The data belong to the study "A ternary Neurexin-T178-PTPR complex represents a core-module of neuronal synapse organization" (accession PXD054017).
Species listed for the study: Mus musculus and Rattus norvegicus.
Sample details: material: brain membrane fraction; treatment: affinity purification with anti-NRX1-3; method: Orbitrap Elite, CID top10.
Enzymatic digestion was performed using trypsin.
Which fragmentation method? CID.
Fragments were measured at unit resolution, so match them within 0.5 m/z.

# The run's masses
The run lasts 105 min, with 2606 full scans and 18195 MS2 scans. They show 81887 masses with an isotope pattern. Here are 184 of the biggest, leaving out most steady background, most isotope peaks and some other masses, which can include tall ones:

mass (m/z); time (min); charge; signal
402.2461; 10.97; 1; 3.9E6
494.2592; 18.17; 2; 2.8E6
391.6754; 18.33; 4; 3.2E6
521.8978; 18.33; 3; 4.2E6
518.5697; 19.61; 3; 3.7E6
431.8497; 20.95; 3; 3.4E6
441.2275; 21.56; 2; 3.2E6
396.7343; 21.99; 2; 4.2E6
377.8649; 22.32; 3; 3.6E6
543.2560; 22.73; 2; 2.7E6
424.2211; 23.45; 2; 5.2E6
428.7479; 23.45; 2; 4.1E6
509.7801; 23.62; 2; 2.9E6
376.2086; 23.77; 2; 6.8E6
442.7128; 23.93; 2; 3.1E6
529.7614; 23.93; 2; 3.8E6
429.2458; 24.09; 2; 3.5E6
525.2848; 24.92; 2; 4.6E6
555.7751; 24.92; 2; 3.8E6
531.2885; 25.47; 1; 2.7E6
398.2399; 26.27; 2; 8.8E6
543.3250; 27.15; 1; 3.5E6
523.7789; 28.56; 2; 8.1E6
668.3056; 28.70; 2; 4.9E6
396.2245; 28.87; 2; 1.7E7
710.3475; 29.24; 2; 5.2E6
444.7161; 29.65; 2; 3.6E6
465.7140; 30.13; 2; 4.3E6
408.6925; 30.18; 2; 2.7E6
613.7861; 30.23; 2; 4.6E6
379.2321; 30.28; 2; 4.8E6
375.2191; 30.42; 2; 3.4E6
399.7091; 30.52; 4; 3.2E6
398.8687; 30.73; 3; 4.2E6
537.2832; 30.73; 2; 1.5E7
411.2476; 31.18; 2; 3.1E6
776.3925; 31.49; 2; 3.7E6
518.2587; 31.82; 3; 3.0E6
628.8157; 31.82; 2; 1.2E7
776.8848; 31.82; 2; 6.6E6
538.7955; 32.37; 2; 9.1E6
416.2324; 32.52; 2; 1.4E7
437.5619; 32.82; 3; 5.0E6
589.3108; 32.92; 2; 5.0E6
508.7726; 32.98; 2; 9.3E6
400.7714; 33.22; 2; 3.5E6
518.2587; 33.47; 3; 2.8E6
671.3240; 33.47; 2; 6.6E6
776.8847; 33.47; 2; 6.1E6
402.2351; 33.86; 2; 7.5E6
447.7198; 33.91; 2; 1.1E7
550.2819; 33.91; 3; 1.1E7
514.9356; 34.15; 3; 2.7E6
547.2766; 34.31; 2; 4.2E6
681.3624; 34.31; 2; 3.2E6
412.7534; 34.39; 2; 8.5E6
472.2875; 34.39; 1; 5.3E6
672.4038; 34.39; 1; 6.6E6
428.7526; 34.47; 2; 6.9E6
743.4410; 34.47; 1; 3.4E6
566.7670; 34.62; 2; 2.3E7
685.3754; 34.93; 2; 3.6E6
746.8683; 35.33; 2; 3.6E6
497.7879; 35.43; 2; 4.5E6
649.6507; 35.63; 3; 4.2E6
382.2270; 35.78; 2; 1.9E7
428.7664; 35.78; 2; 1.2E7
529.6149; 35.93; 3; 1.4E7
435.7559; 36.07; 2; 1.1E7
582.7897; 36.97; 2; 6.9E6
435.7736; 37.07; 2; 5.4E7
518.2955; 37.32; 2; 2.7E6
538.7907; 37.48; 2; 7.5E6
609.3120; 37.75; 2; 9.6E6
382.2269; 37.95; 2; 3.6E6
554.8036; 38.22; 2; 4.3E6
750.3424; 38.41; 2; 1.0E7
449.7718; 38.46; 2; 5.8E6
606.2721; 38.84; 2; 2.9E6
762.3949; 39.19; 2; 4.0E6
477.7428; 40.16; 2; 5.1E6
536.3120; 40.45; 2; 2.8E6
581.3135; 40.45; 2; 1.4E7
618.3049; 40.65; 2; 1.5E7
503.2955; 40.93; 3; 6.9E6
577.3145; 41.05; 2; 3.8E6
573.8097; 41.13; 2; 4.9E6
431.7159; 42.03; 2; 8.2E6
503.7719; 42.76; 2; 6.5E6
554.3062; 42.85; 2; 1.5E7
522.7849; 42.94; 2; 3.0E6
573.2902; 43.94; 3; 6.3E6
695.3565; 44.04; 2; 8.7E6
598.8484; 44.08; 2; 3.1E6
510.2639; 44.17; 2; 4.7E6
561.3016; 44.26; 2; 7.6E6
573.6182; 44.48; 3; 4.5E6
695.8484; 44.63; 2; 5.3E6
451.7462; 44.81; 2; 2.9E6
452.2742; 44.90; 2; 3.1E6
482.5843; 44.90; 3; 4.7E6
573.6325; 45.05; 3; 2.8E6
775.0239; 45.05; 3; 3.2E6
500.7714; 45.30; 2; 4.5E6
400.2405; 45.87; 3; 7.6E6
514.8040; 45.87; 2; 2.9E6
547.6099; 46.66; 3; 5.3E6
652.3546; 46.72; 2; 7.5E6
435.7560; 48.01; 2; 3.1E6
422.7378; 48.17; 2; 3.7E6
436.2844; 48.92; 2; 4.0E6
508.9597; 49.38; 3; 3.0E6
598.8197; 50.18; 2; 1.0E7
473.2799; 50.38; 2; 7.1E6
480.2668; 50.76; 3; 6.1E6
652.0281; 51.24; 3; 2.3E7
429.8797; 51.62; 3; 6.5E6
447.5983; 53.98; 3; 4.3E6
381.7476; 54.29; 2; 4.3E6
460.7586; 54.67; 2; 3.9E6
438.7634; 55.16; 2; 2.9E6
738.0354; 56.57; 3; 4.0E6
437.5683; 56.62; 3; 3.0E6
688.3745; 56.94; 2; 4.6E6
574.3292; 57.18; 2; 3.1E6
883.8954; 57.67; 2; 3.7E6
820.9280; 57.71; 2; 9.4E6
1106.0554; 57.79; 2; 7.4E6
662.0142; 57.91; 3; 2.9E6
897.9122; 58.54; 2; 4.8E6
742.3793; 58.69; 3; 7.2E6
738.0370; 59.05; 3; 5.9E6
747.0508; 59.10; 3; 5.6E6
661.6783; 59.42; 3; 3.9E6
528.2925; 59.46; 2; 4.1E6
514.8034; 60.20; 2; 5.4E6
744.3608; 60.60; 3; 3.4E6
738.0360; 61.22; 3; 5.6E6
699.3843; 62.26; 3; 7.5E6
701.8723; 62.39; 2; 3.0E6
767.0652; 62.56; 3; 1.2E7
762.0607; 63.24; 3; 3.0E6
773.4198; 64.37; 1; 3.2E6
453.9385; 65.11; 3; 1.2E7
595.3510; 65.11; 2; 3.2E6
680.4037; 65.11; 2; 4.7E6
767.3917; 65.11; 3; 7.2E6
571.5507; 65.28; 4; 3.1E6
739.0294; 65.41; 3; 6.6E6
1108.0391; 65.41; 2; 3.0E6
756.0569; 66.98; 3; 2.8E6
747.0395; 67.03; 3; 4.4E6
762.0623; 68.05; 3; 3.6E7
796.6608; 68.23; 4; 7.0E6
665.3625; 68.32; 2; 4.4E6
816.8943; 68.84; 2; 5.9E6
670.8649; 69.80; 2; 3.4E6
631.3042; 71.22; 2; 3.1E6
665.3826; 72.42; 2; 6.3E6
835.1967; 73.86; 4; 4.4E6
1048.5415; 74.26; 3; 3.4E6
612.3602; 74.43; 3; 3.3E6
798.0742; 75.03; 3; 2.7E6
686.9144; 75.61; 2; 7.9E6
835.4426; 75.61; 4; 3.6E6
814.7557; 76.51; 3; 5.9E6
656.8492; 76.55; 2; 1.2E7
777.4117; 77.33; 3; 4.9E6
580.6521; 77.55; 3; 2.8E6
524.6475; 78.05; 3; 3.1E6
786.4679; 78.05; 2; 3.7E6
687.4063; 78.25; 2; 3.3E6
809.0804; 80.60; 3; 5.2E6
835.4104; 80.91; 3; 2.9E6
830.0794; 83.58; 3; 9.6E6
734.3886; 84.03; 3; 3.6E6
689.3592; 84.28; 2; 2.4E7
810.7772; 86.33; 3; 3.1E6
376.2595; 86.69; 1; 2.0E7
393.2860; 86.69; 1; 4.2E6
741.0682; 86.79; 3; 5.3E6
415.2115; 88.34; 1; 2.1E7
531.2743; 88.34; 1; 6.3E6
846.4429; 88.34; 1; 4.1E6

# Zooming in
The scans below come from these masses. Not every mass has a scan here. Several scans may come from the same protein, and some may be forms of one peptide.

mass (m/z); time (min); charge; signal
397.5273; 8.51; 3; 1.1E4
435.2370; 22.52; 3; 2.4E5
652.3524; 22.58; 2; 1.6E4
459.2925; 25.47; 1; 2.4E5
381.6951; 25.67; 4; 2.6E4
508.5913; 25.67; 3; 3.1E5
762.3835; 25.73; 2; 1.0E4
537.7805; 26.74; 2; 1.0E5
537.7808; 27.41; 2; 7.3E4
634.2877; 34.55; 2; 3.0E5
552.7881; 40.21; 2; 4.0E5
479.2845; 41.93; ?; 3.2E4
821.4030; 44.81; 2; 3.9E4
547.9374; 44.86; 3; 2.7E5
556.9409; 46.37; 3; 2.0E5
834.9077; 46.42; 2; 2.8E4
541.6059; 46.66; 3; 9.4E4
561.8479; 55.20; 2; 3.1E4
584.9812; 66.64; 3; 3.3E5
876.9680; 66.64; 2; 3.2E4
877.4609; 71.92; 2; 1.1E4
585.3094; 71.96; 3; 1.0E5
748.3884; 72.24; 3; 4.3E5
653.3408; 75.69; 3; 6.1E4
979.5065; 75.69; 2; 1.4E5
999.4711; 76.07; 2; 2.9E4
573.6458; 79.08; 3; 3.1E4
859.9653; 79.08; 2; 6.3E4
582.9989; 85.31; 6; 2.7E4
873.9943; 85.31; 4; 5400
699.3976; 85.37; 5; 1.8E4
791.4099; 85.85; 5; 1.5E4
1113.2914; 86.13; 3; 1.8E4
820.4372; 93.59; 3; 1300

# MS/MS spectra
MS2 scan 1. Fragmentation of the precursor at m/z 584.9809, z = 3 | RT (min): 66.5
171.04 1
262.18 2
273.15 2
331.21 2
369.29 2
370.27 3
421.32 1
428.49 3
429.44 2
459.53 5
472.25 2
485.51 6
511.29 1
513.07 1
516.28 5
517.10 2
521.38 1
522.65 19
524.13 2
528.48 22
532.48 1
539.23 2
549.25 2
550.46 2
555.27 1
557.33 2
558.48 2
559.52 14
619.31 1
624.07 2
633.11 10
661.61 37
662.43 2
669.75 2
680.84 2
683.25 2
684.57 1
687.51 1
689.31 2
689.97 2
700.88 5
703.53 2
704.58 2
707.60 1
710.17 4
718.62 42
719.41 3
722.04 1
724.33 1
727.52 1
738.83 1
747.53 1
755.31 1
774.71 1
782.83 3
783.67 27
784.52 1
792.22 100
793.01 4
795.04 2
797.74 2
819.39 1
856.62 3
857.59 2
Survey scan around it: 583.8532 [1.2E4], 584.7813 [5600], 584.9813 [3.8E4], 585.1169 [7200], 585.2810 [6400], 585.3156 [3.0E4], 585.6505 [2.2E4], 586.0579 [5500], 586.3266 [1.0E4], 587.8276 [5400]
First choice: GIFNGFSITLKEDGVR, confident, 99%
From: Solute carrier family 25 member 3 (Slc25a3, Q8VEM8)
Fragment assignments: 459.53 y8^2+, 559.52 y10^2+, 633.11 y11^2+, 661.61 y12^2+, 718.62 y13^2+, 792.22 y14^2+, 528.48 y14^3+, 522.65 y14-H2O^3+ or y14-NH3^3+

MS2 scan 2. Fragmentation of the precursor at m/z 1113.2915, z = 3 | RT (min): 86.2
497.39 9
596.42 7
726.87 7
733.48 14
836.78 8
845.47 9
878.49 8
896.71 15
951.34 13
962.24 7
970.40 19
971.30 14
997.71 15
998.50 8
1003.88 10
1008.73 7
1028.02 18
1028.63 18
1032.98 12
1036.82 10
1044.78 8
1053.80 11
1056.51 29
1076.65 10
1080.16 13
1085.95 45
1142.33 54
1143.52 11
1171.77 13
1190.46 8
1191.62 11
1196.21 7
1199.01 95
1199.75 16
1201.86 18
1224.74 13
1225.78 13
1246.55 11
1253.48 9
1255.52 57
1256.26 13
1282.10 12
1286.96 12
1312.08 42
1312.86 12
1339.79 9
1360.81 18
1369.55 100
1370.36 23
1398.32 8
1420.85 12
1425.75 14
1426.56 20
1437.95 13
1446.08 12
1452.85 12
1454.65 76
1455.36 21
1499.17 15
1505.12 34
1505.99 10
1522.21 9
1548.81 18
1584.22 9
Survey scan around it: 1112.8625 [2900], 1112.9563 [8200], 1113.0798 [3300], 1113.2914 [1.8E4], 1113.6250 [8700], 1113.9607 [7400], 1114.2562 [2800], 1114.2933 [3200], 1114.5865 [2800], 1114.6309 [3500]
First choice: VAASTGIDLLLLDDFKLVINDLTYHVRPPK via the M+1 peak, confident, 98%
From: Calcium uniporter protein, mitochondrial (Mcu, Q3UMR5)
Fragment assignments: 497.39 y4, 596.42 y5, 733.48 y6, 896.71 y7, 997.71 y8, 1339.79 y11, 1452.85 y12, 726.87 y12^2+, 1085.95 y18^2+, 1142.33 y19^2+, 1199.01 y20^2+, 1255.52 y21^2+, 1312.08 y22^2+, 1369.55 y23^2+, 1454.65 y25^2+, 1505.12 y26^2+, 1003.88 y26^3+, 1548.81 y27^2+, 1032.98 y27^3+, 1584.22 y28^2+, 1080.16 y29^3+, 1420.85 b26^2+, 1499.17 b27^2+, 1036.82 b11-H2O, 1056.51 y28^3+ or b20^2+

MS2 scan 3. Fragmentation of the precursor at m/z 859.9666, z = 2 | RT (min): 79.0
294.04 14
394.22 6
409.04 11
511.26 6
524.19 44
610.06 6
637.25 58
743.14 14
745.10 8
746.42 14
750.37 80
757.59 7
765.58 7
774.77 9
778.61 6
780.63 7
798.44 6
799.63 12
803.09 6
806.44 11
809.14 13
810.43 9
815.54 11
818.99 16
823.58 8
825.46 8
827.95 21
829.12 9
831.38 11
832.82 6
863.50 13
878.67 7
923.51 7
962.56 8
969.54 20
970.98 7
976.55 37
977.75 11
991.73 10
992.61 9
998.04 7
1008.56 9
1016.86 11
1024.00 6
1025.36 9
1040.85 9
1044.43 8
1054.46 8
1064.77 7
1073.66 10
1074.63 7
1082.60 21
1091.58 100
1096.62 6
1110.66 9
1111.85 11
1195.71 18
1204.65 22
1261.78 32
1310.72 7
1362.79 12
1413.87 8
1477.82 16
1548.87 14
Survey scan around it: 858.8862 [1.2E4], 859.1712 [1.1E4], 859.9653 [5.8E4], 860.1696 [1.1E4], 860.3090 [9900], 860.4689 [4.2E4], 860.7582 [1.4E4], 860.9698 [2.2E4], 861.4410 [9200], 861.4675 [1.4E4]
First choice: VAAS(+27.99)TGIDLLLLDDFK, fairly confident, 85%; else something unlisted, doubtful, 15%
From: Calcium uniporter protein, mitochondrial (Mcu, Q3UMR5)
Fragment assignments: 294.04 y2, 524.19 y4, 637.25 y5, 750.37 y6, 863.50 y7, 976.55 y8, 1091.58 y9, 1204.65 y10, 1261.78 y11, 1362.79 y12, 1477.82 y13, 1548.87 y14, 810.43 y15^2+, 969.54 b10, 1082.60 b11, 1195.71 b12, 1310.72 b13, 1073.66 y9-H2O, 977.75 y8 13C

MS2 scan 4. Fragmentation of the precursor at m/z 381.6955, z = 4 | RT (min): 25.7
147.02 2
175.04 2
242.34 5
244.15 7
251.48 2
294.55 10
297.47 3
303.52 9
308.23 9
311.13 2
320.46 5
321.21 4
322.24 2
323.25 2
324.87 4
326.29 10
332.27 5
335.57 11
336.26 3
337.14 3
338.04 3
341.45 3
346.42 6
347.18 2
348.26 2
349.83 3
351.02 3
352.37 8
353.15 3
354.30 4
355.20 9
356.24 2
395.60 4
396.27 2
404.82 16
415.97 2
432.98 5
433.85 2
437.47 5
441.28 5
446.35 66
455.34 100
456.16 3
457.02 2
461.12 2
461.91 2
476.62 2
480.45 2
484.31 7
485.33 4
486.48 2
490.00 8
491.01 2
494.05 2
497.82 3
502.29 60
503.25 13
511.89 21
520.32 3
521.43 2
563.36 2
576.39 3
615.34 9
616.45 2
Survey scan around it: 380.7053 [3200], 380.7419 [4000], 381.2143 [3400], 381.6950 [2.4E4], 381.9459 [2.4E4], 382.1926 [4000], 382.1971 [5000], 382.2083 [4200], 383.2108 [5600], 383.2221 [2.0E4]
First choice: KKDEGSYTLEEPK, confident, 99%
From: Syndecan-3 (Sdc3, Q64519)
Fragment assignments: 147.02 y1, 244.15 y2, 502.29 y4, 615.34 y5, 308.23 y5^2+, 404.82 b7^2+, 455.34 b8^2+, 511.89 b9^2+, 446.35 b8-H2O^2+, 355.20 b3-NH3 or y3-H2O, 503.25 y4 13C, 616.45 y5 13C

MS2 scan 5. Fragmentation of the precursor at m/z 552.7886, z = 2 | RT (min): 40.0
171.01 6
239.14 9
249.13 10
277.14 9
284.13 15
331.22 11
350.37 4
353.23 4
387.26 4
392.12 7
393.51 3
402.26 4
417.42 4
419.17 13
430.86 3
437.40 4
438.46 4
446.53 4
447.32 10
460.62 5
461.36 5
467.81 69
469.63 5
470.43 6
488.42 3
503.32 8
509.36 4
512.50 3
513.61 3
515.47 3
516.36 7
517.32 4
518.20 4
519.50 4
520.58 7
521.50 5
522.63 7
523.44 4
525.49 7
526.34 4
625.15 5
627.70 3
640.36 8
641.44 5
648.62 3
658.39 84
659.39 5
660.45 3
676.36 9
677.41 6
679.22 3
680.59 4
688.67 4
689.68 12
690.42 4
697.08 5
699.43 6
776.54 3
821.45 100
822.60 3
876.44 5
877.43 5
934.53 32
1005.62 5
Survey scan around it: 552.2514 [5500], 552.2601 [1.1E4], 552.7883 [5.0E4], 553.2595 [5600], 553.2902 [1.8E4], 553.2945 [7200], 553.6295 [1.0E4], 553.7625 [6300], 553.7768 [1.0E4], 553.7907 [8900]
First choice: VAIYS(+27.99)PDGVR, leaning, 80%; else something unlisted, doubtful, 20%
From: Calcium uniporter protein, mitochondrial (Mcu, Q3UMR5), if the peptide is right
Fragment assignments: 331.22 y3, 658.39 y6, 821.45 y7, 934.53 y8, 467.81 y8^2+, 1005.62 y9, 503.32 y9^2+, 284.13 b3, 447.32 b4, 640.36 y6-H2O, 822.60 y7 13C

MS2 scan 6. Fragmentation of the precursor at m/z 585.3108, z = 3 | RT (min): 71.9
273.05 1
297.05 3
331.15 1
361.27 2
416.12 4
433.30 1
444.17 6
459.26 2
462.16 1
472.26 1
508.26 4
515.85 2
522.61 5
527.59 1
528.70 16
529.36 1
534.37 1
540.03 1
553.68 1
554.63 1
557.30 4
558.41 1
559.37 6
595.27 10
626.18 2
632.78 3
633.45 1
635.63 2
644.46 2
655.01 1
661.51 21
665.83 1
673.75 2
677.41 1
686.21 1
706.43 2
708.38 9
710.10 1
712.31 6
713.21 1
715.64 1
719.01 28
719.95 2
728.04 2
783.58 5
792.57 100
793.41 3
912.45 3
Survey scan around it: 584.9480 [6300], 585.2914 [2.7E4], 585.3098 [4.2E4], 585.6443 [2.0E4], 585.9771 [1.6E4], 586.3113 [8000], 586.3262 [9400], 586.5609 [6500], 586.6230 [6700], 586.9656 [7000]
Relative to scan 1, this peptide measures about 0.99 Da heavier. The peaks in common include scan 1's y8^2+, y10^2+, y11^2+, y12^2+, y13^2+, y14^2+ and y14^3+.
First choice: GIFN(+0.98)GFSITLKEDGVR, confident, 98%
From: Solute carrier family 25 member 3 (Slc25a3, Q8VEM8)
Fragment assignments: 459.26 y8^2+, 559.37 y10^2+, 632.78 y11^2+, 661.51 y12^2+, 719.01 y13^2+, 792.57 y14^2+, 528.70 y14^3+, 712.31 b13^2+, 557.30 y5-H2O, 783.58 y14-H2O^2+, 416.12 b4-NH3, 706.43 b7-H2O, 558.41 y5-H2O 13C

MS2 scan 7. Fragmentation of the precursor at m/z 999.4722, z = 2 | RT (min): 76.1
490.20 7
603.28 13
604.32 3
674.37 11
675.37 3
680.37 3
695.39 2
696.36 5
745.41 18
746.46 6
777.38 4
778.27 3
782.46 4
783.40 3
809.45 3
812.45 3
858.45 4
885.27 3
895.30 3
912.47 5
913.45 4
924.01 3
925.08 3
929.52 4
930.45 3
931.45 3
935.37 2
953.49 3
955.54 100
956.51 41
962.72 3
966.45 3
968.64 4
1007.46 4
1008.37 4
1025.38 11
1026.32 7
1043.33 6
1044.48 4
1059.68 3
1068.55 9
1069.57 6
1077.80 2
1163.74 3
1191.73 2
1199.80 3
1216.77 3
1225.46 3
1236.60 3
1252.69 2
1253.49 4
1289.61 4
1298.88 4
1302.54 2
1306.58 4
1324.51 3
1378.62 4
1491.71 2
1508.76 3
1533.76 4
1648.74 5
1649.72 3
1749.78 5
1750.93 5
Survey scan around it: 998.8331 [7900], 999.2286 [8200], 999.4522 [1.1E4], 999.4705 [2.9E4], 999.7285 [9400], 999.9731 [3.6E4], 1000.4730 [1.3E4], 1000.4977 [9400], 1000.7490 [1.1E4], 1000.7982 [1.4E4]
First choice: not identified

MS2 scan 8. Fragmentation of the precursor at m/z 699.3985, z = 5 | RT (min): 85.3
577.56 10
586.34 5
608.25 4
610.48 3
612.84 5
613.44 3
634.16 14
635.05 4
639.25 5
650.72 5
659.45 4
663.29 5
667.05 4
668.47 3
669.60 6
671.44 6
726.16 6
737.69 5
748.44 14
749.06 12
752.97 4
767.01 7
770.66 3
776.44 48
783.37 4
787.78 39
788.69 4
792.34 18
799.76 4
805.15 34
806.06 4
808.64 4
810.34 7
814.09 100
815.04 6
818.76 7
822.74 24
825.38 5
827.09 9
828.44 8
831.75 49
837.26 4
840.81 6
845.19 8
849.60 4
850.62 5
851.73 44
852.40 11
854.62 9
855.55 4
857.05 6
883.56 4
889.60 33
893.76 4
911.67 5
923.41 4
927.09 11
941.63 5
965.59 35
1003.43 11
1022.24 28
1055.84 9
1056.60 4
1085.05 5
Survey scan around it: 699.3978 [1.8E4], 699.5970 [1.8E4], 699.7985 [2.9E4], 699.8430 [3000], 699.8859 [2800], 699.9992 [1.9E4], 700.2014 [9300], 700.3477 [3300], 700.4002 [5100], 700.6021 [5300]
First choice: VAASTGIDLLLLDDFKLVINDLTYHVRPPKR, confident, 99%
From: Calcium uniporter protein, mitochondrial (Mcu, Q3UMR5)
Fragment assignments: 889.60 y7, 577.56 y9^2+, 634.16 y10^2+, 748.44 y12^2+, 805.15 y13^2+, 854.62 y14^2+, 776.44 y19^3+, 814.09 y20^3+, 851.73 y21^3+, 927.09 y23^3+, 965.59 y24^3+, 1022.24 y26^3+, 1055.84 y27^3+, 828.44 b9

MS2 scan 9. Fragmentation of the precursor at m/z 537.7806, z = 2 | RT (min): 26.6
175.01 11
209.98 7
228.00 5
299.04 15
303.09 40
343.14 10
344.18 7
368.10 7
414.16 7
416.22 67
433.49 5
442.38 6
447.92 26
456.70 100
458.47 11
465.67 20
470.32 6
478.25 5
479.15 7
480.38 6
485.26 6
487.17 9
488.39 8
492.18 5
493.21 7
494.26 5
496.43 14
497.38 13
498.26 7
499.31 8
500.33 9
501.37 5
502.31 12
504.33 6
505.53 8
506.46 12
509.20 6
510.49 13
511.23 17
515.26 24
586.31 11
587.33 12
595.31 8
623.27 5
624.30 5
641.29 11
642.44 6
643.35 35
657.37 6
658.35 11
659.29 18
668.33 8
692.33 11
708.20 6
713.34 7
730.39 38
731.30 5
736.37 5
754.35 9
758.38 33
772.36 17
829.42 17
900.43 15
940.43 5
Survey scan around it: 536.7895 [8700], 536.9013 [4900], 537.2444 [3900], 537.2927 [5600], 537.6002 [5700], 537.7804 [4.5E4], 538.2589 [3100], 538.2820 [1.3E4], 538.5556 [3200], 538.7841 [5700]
First choice: GSTAS(+27.99)QVLQR, fairly confident, 85%; else something unlisted, doubtful, 15%
From: Solute carrier family 25 member 3 (Slc25a3, Q8VEM8)
Fragment assignments: 175.01 y1, 303.09 y2, 416.22 y3, 515.26 y4, 643.35 y5, 758.38 y6, 829.42 y7, 465.67 y8^2+, 509.20 y9^2+, 659.29 b7, 772.36 b8, 900.43 b9, 456.70 y8-H2O^2+, 228.00 b3-H2O, 299.04 b4-H2O, 414.16 b5-H2O, 641.29 b7-H2O, 754.35 b8-H2O

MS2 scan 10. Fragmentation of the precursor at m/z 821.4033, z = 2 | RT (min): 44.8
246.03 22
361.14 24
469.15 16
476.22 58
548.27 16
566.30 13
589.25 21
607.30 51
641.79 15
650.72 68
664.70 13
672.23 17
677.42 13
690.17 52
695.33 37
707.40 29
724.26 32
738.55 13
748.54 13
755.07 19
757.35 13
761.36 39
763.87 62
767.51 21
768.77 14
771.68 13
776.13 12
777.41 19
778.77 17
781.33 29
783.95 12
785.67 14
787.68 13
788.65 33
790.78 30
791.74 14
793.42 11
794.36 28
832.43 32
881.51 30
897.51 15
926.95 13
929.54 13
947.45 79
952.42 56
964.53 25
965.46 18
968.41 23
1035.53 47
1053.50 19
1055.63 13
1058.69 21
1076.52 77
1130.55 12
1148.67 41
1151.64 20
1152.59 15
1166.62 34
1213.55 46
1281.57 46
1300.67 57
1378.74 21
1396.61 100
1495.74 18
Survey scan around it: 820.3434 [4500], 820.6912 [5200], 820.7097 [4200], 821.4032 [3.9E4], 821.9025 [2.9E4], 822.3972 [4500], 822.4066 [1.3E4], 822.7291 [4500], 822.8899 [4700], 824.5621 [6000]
First choice: DLLSHEDAATLN(+0.98)DVK, confident, 99%
From: Calcium uniporter protein, mitochondrial (Mcu, Q3UMR5)
Fragment assignments: 246.03 y2, 361.14 y3, 476.22 y4, 589.25 y5, 761.36 y7, 832.43 y8, 947.45 y9, 1076.52 y10, 1213.55 y11, 607.30 y11^2+, 1300.67 y12, 650.72 y12^2+, 707.40 y13^2+, 763.87 y14^2+, 566.30 b5, 695.33 b6, 881.51 b8, 952.42 b9, 1053.50 b10, 1166.62 b11, 1281.57 b12, 1396.61 b13, 1495.74 b14, 748.54 b14^2+, 929.54 y9-H2O, 548.27 b5-H2O, 677.42 b6-H2O, 1035.53 b10-H2O, 641.79 y12-H2O^2+ or b12^2+

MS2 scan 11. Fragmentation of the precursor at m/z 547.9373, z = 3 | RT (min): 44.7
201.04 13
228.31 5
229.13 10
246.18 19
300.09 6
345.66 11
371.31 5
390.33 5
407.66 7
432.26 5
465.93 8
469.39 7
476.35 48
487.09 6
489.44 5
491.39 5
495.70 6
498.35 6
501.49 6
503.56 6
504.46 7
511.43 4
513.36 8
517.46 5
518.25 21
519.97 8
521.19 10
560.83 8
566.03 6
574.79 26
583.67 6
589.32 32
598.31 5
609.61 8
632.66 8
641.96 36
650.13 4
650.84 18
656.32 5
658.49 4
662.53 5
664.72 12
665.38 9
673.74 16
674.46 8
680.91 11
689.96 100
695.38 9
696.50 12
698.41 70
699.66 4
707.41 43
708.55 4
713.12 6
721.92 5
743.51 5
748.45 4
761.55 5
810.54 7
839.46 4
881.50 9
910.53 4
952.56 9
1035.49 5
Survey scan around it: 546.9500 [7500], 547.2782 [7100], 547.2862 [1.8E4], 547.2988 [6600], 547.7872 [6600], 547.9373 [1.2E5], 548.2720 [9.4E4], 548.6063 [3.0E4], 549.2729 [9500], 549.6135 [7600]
The same neutral mass as scan 10, in a different charge state and at about the same time. Shared peaks include scan 10's b9, b14^2+, y2, y4, y5, y7, y12^2+ and y13^2+.
First choice: DLLSHEDAATLN(+0.98)DVK, fairly confident, 95%
From: Calcium uniporter protein, mitochondrial (Mcu, Q3UMR5)
Fragment assignments: 246.18 y2, 476.35 y4, 589.32 y5, 345.66 y6^2+, 761.55 y7, 650.84 y12^2+, 707.41 y13^2+, 229.13 b2, 695.38 b6, 881.50 b8, 952.56 b9, 748.45 b14^2+, 1035.49 b10-H2O, 518.25 b10-H2O^2+, 574.79 b11-H2O^2+, 689.96 b13-H2O^2+, 698.41 y13-H2O^2+ or b13^2+

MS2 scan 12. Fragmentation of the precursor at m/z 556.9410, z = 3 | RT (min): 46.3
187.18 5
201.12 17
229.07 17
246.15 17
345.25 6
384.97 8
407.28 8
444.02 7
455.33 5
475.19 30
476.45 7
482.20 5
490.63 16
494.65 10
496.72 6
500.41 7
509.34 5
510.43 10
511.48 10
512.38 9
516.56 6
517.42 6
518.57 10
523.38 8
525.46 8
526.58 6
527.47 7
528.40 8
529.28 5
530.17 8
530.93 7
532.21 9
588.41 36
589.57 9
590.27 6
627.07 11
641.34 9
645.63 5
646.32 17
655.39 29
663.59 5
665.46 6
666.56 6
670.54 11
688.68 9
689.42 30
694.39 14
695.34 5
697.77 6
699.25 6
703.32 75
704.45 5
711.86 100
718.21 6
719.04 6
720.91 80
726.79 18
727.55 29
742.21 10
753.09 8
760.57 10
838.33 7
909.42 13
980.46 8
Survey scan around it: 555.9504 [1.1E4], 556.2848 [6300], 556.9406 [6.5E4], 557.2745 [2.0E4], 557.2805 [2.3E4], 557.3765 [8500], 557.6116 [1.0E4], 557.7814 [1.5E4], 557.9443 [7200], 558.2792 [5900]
Relative to scan 11, this peptide measures about 27.01 Da heavier. The peaks in common include that scan's b2, y2 and y6^2+. Shifted by that mass, divided by the ion's charge: that scan's y13^2+ to 720.91.
First choice: DLLS(+27.99)HEDAATLNDVK, leaning, 75%; else something unlisted, doubtful, 25%
From: Calcium uniporter protein, mitochondrial (Mcu, Q3UMR5), if the peptide is right
Fragment assignments: 246.15 y2, 475.19 y4, 588.41 y5, 689.42 y6, 345.25 y6^2+, 760.57 y7, 720.91 y13^2+, 229.07 b2, 838.33 b7, 909.42 b8, 455.33 b8^2+, 980.46 b9, 490.63 b9^2+, 407.28 y8-H2O^2+, 532.21 b10-H2O^2+, 703.32 b13-H2O^2+, 753.09 b14-H2O^2+, 201.12 a2, 711.86 y13-H2O^2+ or b13^2+, 589.57 y5 13C

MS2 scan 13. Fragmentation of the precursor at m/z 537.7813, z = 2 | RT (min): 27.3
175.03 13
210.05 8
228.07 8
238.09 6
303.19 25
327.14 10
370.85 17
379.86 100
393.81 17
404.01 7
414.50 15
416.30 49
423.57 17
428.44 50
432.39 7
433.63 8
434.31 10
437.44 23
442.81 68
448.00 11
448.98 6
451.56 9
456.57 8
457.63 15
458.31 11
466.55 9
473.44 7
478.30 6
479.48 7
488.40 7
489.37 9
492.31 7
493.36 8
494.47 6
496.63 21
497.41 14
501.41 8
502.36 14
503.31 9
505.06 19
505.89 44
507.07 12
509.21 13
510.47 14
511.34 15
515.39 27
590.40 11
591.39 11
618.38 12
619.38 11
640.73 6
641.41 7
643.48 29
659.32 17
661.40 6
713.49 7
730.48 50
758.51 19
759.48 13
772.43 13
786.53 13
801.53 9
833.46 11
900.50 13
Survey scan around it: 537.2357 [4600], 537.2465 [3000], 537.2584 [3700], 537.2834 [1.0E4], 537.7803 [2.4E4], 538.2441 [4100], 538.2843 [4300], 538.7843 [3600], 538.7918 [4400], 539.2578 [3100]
The same precursor as scan 9. A modification may sit on another residue here, which would move the fragments between the two sites. Recurring here: that scan's b7, b8, b9, y1, y2, y3, y4 and y5.
First choice: GS(+27.99)TASQVLQR, tentative, 55%; else (+27.99)-GSTASQVLQR, doubtful, 25%; else GST(+27.99)ASQVLQR, doubtful, 10%
These differ only in where the modification sits.
From: Solute carrier family 25 member 3 (Slc25a3, Q8VEM8)
Fragment assignments for the first candidate: 175.03 y1, 303.19 y2, 416.30 y3, 515.39 y4, 643.48 y5, 730.48 y6, 801.53 y7, 432.39 b5, 659.32 b7, 772.43 b8, 900.50 b9, 713.49 y6-NH3, 442.81 y8-H2O^2+, 327.14 b4-H2O, 641.41 b7-H2O

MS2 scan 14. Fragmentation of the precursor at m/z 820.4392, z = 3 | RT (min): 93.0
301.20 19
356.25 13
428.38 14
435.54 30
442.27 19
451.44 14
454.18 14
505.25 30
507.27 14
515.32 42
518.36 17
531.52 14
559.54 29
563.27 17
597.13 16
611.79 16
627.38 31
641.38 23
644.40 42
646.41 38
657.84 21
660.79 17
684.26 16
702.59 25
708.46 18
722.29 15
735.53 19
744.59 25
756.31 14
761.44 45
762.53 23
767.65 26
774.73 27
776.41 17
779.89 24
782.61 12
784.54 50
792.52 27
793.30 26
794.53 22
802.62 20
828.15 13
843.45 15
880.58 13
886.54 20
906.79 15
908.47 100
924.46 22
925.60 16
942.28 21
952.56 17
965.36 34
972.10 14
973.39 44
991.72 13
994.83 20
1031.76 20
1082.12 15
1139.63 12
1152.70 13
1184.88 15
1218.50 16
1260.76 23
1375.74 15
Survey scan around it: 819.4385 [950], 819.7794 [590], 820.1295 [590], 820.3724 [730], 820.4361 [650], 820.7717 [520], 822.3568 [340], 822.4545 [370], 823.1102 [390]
First choice: unidentified

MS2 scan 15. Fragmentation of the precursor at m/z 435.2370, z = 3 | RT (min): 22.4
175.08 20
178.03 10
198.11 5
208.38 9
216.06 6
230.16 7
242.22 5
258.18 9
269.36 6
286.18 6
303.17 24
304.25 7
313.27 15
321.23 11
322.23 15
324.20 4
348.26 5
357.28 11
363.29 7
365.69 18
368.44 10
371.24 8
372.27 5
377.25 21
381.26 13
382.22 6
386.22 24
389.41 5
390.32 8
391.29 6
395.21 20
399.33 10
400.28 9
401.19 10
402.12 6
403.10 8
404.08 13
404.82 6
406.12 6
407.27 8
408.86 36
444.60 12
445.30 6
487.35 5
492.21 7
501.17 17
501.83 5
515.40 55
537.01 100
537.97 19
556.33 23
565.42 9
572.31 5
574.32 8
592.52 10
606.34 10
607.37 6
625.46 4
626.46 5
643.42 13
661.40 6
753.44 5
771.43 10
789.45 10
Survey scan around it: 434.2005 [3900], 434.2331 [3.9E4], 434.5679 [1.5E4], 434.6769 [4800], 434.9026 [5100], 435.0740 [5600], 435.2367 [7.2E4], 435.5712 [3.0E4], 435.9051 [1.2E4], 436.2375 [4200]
Relative to scan 9, this peptide measures about 229.14 Da heavier. Shared peaks include that scan's y1, y2, y4 and y5.
First choice: EKGSTASQVLQR, confident, 99%
From: Solute carrier family 25 member 3 (Slc25a3, Q8VEM8)
Fragment assignments: 175.08 y1, 303.17 y2, 515.40 y4, 643.42 y5, 365.69 y6^2+, 401.19 y7^2+, 258.18 b2, 574.32 b6, 661.40 b7, 789.45 b8, 395.21 b8^2+, 444.60 b9^2+, 501.17 b10^2+, 565.42 b11^2+, 286.18 y2-NH3, 399.33 y3-NH3, 230.16 a2, 322.23 y5^2+ or b7-H2O^2+, 556.33 b11-H2O^2+ or b6-H2O

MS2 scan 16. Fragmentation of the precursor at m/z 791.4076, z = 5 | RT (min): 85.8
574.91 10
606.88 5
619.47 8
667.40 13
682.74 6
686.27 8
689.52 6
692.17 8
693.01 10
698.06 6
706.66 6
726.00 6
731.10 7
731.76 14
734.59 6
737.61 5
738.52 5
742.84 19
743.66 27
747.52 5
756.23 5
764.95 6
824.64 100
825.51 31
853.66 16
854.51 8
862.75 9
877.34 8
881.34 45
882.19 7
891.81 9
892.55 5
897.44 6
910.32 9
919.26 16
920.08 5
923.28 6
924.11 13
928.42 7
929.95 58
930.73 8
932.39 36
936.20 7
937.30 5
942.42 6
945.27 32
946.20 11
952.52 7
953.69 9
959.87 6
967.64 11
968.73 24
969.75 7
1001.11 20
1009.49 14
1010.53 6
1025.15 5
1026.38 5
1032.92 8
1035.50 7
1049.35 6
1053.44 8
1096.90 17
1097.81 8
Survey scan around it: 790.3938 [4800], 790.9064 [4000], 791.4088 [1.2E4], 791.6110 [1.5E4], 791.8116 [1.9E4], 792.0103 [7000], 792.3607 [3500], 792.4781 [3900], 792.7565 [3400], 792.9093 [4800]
First choice: DLLSHEDAATLNDVKTLVQQLYTTLC(+57.02)IEQHQLN(+0.98)K, tentative, 40%; else DLLSHEDAATLNDVKTLVQQLYTTLC(+57.02)IEQHQ(+0.98)LNK, doubtful, 15%; else DLLSHEDAATLNDVKTLVQQLYTTLC(+57.02)IEQ(+0.98)HQLNK, doubtful, 15%; else DLLSHEDAATLN(+0.98)DVKTLVQQLYTTLC(+57.02)IEQHQLNK, doubtful, 10%; else something unlisted, doubtful, 20%
These differ only in where the modification sits.
From: Calcium uniporter protein, mitochondrial (Mcu, Q3UMR5), if the peptide is right
Fragment assignments for the first candidate: 897.44 y7, 693.01 y11^2+, 743.66 y12^2+, 1009.49 y16^2+, 929.95 y23^3+, 967.64 y24^3+, 881.34 b8, 952.52 b9, 1053.44 b10, 862.75 b16^2+, 919.26 b17^2+, 968.73 b18^2+, 1032.92 b19^2+, 1096.90 b20^2+, 1035.50 b10-H2O, 853.66 y21^3+ or b16-H2O^2+, 882.19 b8 13C

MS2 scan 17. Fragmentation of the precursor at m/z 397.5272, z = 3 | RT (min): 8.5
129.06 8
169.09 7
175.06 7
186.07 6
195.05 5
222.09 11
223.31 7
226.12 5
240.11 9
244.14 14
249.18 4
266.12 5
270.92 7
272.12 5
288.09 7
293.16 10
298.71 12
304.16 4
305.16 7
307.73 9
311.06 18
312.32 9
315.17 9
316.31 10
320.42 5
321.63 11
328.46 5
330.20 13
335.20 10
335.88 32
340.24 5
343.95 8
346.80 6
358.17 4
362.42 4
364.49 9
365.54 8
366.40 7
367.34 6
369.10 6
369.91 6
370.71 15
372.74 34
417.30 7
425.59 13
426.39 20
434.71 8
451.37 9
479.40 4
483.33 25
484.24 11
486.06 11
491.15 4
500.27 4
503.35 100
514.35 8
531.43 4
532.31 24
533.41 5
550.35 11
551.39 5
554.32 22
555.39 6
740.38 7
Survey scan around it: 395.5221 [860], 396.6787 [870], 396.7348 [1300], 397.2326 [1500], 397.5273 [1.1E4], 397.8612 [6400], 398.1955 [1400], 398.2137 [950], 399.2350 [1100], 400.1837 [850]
First choice: GQHQAHS(+27.99)LER, fairly confident, 90%
From: Myelin proteolipid protein (Plp1, P60202)
Fragment assignments: 175.06 y1, 304.16 y2, 417.30 y3, 532.31 y4, 335.20 y5^2+, 740.38 y6, 370.71 y6^2+, 434.71 y7^2+, 503.35 y8^2+, 186.07 b2, 451.37 b4, 330.20 b6^2+, 514.35 y4-H2O, 372.74 y9-H2O^3+, 169.09 b2-NH3, 305.16 b3-H2O, 533.41 y4 13C

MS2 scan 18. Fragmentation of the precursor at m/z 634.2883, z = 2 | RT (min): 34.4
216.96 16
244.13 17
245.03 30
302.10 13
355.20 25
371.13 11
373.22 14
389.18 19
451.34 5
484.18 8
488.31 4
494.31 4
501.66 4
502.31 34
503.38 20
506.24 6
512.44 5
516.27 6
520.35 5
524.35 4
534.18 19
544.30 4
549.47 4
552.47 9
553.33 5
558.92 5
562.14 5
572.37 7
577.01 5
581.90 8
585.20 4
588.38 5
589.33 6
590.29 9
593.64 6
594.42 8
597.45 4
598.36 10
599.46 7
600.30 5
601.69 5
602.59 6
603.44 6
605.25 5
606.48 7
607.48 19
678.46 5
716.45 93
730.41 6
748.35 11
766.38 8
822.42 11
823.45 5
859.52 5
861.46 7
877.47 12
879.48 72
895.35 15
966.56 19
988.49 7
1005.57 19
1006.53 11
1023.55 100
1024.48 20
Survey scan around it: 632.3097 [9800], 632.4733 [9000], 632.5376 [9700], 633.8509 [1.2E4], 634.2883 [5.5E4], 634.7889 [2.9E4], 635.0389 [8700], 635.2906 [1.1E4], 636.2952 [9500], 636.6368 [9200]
First choice: DEGSYTLEEPK, confident, 99%
From: Syndecan-3 (Sdc3, Q64519)
Fragment assignments: 244.13 y2, 373.22 y3, 502.31 y4, 716.45 y6, 879.48 y7, 966.56 y8, 1023.55 y9, 512.44 y9^2+, 577.01 y10^2+, 245.03 b2, 302.10 b3, 389.18 b4, 766.38 b7, 895.35 b8, 1024.48 b9, 355.20 y3-H2O, 597.45 y5-H2O, 598.36 y5-NH3, 861.46 y7-H2O, 1005.57 y9-H2O, 371.13 b4-H2O, 534.18 b5-H2O, 748.35 b7-H2O, 877.47 b8-H2O

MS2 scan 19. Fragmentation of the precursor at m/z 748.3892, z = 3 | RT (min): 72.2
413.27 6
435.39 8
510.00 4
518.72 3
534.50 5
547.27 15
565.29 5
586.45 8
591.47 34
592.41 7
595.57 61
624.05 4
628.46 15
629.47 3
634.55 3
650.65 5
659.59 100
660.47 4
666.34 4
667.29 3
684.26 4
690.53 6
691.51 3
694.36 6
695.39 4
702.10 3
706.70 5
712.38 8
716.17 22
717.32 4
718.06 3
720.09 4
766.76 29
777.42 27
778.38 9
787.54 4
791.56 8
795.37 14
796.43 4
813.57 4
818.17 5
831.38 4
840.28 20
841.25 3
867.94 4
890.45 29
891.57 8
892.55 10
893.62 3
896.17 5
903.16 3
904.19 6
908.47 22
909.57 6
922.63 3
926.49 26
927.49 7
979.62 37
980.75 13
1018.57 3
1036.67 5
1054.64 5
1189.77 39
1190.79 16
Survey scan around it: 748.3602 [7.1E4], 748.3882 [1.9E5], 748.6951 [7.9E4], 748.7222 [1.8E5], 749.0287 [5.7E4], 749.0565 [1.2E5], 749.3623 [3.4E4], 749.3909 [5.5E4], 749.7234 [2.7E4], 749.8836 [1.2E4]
First choice: ERC(+47.98)QFTLKPISDSVGVFLR, fairly confident, 85%; else something unlisted, doubtful, 15%
From: Calcium uniporter protein, mitochondrial (Mcu, Q3UMR5)
Fragment assignments: 435.39 y3, 534.50 y4, 591.47 y5, 690.53 y6, 892.55 y8, 1189.77 y11, 595.57 y11^2+, 659.59 y12^2+, 716.17 y13^2+, 766.76 y14^2+, 840.28 y15^2+, 904.19 y16^2+, 565.29 b4, 712.38 b5, 926.49 b7, 1054.64 b8, 694.36 b5-H2O, 795.37 b6-H2O, 908.47 b7-H2O, 1036.67 b8-H2O, 547.27 b4-H2O or y10^2+, 777.42 b13^2+ or y7, 979.62 y9 or y17^2+, 592.41 y5 13C, 691.51 y6 13C, 893.62 y8 13C, 909.57 b7-H2O 13C, 927.49 b7 13C, 1190.79 y11 13C

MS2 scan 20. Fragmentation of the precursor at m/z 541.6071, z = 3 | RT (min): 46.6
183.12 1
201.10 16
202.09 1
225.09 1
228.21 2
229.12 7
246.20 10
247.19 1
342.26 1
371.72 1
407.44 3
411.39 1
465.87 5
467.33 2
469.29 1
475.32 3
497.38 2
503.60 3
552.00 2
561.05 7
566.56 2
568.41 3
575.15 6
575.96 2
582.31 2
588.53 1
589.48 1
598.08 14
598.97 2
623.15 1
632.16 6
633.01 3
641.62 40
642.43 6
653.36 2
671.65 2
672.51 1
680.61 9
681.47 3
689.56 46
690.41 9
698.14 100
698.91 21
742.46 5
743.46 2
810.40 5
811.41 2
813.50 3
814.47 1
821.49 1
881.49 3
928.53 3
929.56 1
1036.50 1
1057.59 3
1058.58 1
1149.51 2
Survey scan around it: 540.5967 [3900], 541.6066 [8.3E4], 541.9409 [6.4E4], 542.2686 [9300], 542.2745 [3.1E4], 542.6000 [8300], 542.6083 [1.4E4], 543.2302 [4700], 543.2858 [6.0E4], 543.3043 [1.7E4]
Against scan 11, the neutral mass is about 18.99 Da lighter. Shared peaks include that scan's b2, b8 and y2. Shifted by that mass, divided by the ion's charge: that scan's y7 to 742.46, y12^2+ to 641.62, y13^2+ to 698.14.
First choice: DLLSHEDAAT(-18.01)LNDVK, fairly confident, 85%; else something unlisted, doubtful, 15%
From: Calcium uniporter protein, mitochondrial (Mcu, Q3UMR5)
Fragment assignments: 246.20 y2, 475.32 y4, 742.46 y7, 813.50 y8, 407.44 y8^2+, 928.53 y9, 1057.59 y10, 598.08 y11^2+, 641.62 y12^2+, 698.14 y13^2+, 229.12 b2, 810.40 b7, 881.49 b8, 689.56 b13^2+, 680.61 b13-H2O^2+, 201.10 a2, 743.46 y7 13C, 811.41 b7 13C, 814.47 y8 13C, 929.56 y9 13C, 1058.58 y10 13C

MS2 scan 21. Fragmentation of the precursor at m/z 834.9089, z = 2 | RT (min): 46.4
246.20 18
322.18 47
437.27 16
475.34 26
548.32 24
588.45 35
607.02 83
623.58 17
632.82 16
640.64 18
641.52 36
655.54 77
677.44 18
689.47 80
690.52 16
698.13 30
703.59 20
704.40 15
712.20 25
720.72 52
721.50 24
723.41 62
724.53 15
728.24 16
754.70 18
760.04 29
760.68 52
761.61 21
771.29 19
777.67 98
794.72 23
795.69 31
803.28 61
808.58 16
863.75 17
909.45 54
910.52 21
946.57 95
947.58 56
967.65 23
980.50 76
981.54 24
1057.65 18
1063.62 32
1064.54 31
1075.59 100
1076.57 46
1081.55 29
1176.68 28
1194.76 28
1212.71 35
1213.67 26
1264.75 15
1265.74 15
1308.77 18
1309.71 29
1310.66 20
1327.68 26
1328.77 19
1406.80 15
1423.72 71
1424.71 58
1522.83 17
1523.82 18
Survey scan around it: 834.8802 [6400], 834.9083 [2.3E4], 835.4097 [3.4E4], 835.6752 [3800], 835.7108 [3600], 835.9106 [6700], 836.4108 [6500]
Against scan 10, the neutral mass is about 27.01 Da heavier. The peaks in common include scan 10's y2 and y11^2+. Shifted by that mass, divided by the ion's charge: scan 10's b12 to 1308.77, b13 to 1423.72, b14 to 1522.83, y12 to 1327.68, y14^2+ to 777.67.
First choice: DLLS(+27.99)HEDAATLNDVK, fairly confident, 90%
From: Calcium uniporter protein, mitochondrial (Mcu, Q3UMR5)
Fragment assignments: 246.20 y2, 475.34 y4, 588.45 y5, 689.47 y6, 760.68 y7, 946.57 y9, 1075.59 y10, 1212.71 y11, 607.02 y11^2+, 1327.68 y12, 777.67 y14^2+, 723.41 b6, 909.45 b8, 980.50 b9, 1081.55 b10, 1308.77 b12, 1423.72 b13, 1522.83 b14, 1057.65 y10-H2O, 1309.71 y12-H2O, 1176.68 b11-H2O, 690.52 y6 13C, 724.53 b6 13C, 761.61 y7 13C, 910.52 b8 13C, 947.58 y9 13C, 981.54 b9 13C, 1076.57 y10 13C, 1213.67 y11 13C, 1328.77 y12 13C, 1424.71 b13 13C, 1523.82 b14 13C

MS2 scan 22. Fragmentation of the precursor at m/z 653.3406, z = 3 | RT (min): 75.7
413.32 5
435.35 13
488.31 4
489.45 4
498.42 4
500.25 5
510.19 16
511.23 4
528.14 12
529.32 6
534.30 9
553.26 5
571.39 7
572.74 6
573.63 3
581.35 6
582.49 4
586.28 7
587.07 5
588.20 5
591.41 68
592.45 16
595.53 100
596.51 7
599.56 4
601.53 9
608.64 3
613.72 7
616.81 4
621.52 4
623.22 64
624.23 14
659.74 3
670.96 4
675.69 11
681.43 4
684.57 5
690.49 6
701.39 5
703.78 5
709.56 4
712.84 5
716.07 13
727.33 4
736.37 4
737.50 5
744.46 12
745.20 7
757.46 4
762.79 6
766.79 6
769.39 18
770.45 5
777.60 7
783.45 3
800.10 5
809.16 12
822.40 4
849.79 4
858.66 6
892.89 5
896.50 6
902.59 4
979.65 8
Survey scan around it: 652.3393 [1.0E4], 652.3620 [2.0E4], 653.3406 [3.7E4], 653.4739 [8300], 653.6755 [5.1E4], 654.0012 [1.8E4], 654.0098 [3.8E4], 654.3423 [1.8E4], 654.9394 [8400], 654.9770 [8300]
Against scan 19, this peptide measures about 285.15 Da lighter. Shared peaks include that scan's y3, y4, y5, y6, y11^2+ and y13^2+. Shifted by that mass: scan 19's b8 to 769.39 (b6 here).
First choice: C(+47.98)QFTLKPISDSVGVFLR, fairly confident, 85%; else something unlisted, doubtful, 15%
From: Calcium uniporter protein, mitochondrial (Mcu, Q3UMR5)
Fragment assignments: 435.35 y3, 534.30 y4, 591.41 y5, 690.49 y6, 777.60 y7, 595.53 y11^2+, 716.07 y13^2+, 528.14 b4, 769.39 b6, 510.19 b4-H2O, 623.22 b5-H2O, 979.65 y9 or b8, 592.45 y5 13C, 624.23 b5-H2O 13C, 770.45 b6 13C

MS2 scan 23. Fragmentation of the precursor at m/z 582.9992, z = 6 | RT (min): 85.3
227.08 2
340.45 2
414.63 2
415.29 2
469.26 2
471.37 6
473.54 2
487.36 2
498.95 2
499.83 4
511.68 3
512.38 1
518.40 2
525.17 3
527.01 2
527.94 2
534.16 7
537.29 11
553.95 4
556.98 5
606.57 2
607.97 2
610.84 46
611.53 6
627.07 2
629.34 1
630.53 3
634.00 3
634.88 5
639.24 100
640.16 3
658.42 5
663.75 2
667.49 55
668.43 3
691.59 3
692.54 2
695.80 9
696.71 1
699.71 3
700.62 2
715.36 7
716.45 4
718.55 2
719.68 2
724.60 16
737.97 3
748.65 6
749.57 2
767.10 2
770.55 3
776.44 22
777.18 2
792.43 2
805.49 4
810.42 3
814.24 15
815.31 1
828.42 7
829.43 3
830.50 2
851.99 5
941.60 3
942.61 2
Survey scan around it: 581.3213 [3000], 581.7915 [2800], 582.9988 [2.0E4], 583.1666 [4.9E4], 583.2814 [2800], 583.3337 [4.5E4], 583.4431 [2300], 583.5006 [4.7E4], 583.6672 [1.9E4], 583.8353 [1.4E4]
The same neutral mass as scan 8, in a different charge state and at about the same time. The peaks in common include scan 8's b9, y19^3+ and y20^3+.
First choice: VAASTGIDLLLLDDFKLVINDLTYHVRPPKR, fairly confident, 90%
From: Calcium uniporter protein, mitochondrial (Mcu, Q3UMR5)
Fragment assignments: 776.44 y19^3+, 814.24 y20^3+, 715.36 b8, 828.42 b9, 941.60 b10, 810.42 b9-H2O, 716.45 b8 13C, 829.43 b9 13C, 942.61 b10 13C

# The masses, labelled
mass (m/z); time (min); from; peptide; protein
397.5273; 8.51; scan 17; GQHQAHS(+27.99)LER; Plp1
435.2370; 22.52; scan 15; EKGSTASQVLQR; Slc25a3
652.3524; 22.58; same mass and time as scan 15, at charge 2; EKGSTASQVLQR; Slc25a3
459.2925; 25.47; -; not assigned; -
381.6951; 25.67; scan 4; KKDEGSYTLEEPK; Sdc3
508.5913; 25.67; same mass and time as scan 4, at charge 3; KKDEGSYTLEEPK; Sdc3
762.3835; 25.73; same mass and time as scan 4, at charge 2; KKDEGSYTLEEPK; Sdc3
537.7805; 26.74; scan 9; GSTAS(+27.99)QVLQR; Slc25a3
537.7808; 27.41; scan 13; GS(+27.99)TASQVLQR (site uncertain); Slc25a3
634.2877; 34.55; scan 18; DEGSYTLEEPK; Sdc3
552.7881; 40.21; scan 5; VAIYS(+27.99)PDGVR (uncertain); Mcu, if the peptide is right
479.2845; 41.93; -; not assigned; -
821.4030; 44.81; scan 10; DLLSHEDAATLN(+0.98)DVK; Mcu
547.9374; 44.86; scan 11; DLLSHEDAATLN(+0.98)DVK; Mcu
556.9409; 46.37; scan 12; DLLS(+27.99)HEDAATLNDVK (uncertain); Mcu, if the peptide is right
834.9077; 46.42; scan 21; DLLS(+27.99)HEDAATLNDVK; Mcu
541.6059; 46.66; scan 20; DLLSHEDAAT(-18.01)LNDVK; Mcu
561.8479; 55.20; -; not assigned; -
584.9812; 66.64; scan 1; GIFNGFSITLKEDGVR; Slc25a3
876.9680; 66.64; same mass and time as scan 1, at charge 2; GIFNGFSITLKEDGVR; Slc25a3
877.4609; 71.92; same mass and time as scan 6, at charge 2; GIFN(+0.98)GFSITLKEDGVR; Slc25a3
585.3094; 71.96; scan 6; GIFN(+0.98)GFSITLKEDGVR; Slc25a3
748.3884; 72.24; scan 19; ERC(+47.98)QFTLKPISDSVGVFLR; Mcu
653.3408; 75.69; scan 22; C(+47.98)QFTLKPISDSVGVFLR; Mcu
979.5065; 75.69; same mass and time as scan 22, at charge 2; C(+47.98)QFTLKPISDSVGVFLR; Mcu
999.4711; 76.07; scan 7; not assigned; -
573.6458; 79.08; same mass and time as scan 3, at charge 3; VAAS(+27.99)TGIDLLLLDDFK; Mcu
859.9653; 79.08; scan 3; VAAS(+27.99)TGIDLLLLDDFK; Mcu
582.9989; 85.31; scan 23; VAASTGIDLLLLDDFKLVINDLTYHVRPPKR; Mcu
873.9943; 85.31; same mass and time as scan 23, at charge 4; VAASTGIDLLLLDDFKLVINDLTYHVRPPKR; Mcu
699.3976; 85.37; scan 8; VAASTGIDLLLLDDFKLVINDLTYHVRPPKR; Mcu
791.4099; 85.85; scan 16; DLLSHEDAATLNDVKTLVQQLYTTLC(+57.02)IEQHQLN(+0.98)K (only a guess); Mcu, if the peptide is right
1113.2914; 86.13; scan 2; VAASTGIDLLLLDDFKLVINDLTYHVRPPK via the M+1 peak; Mcu
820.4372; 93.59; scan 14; not assigned; -

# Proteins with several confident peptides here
- Scans 1, 6, 9, 13 and 15: 3 peptides of Solute carrier family 25 member 3 (Slc25a3, Q8VEM8). These scans cover residues 97-112 and 289-300 of its 357 residues.
- Scans 2, 3, 8, 10, 11, 19, 20, 21, 22 and 23: 6 peptides of Calcium uniporter protein, mitochondrial (Mcu, Q3UMR5). These scans cover residues 94-112 and 134-179 of its 350 residues. Scans 5, 12 and 16 may belong here too.
- Scans 4 and 18: 2 peptides of Syndecan-3 (Sdc3, Q64519). These scans cover residues 413-425 of its 442 residues.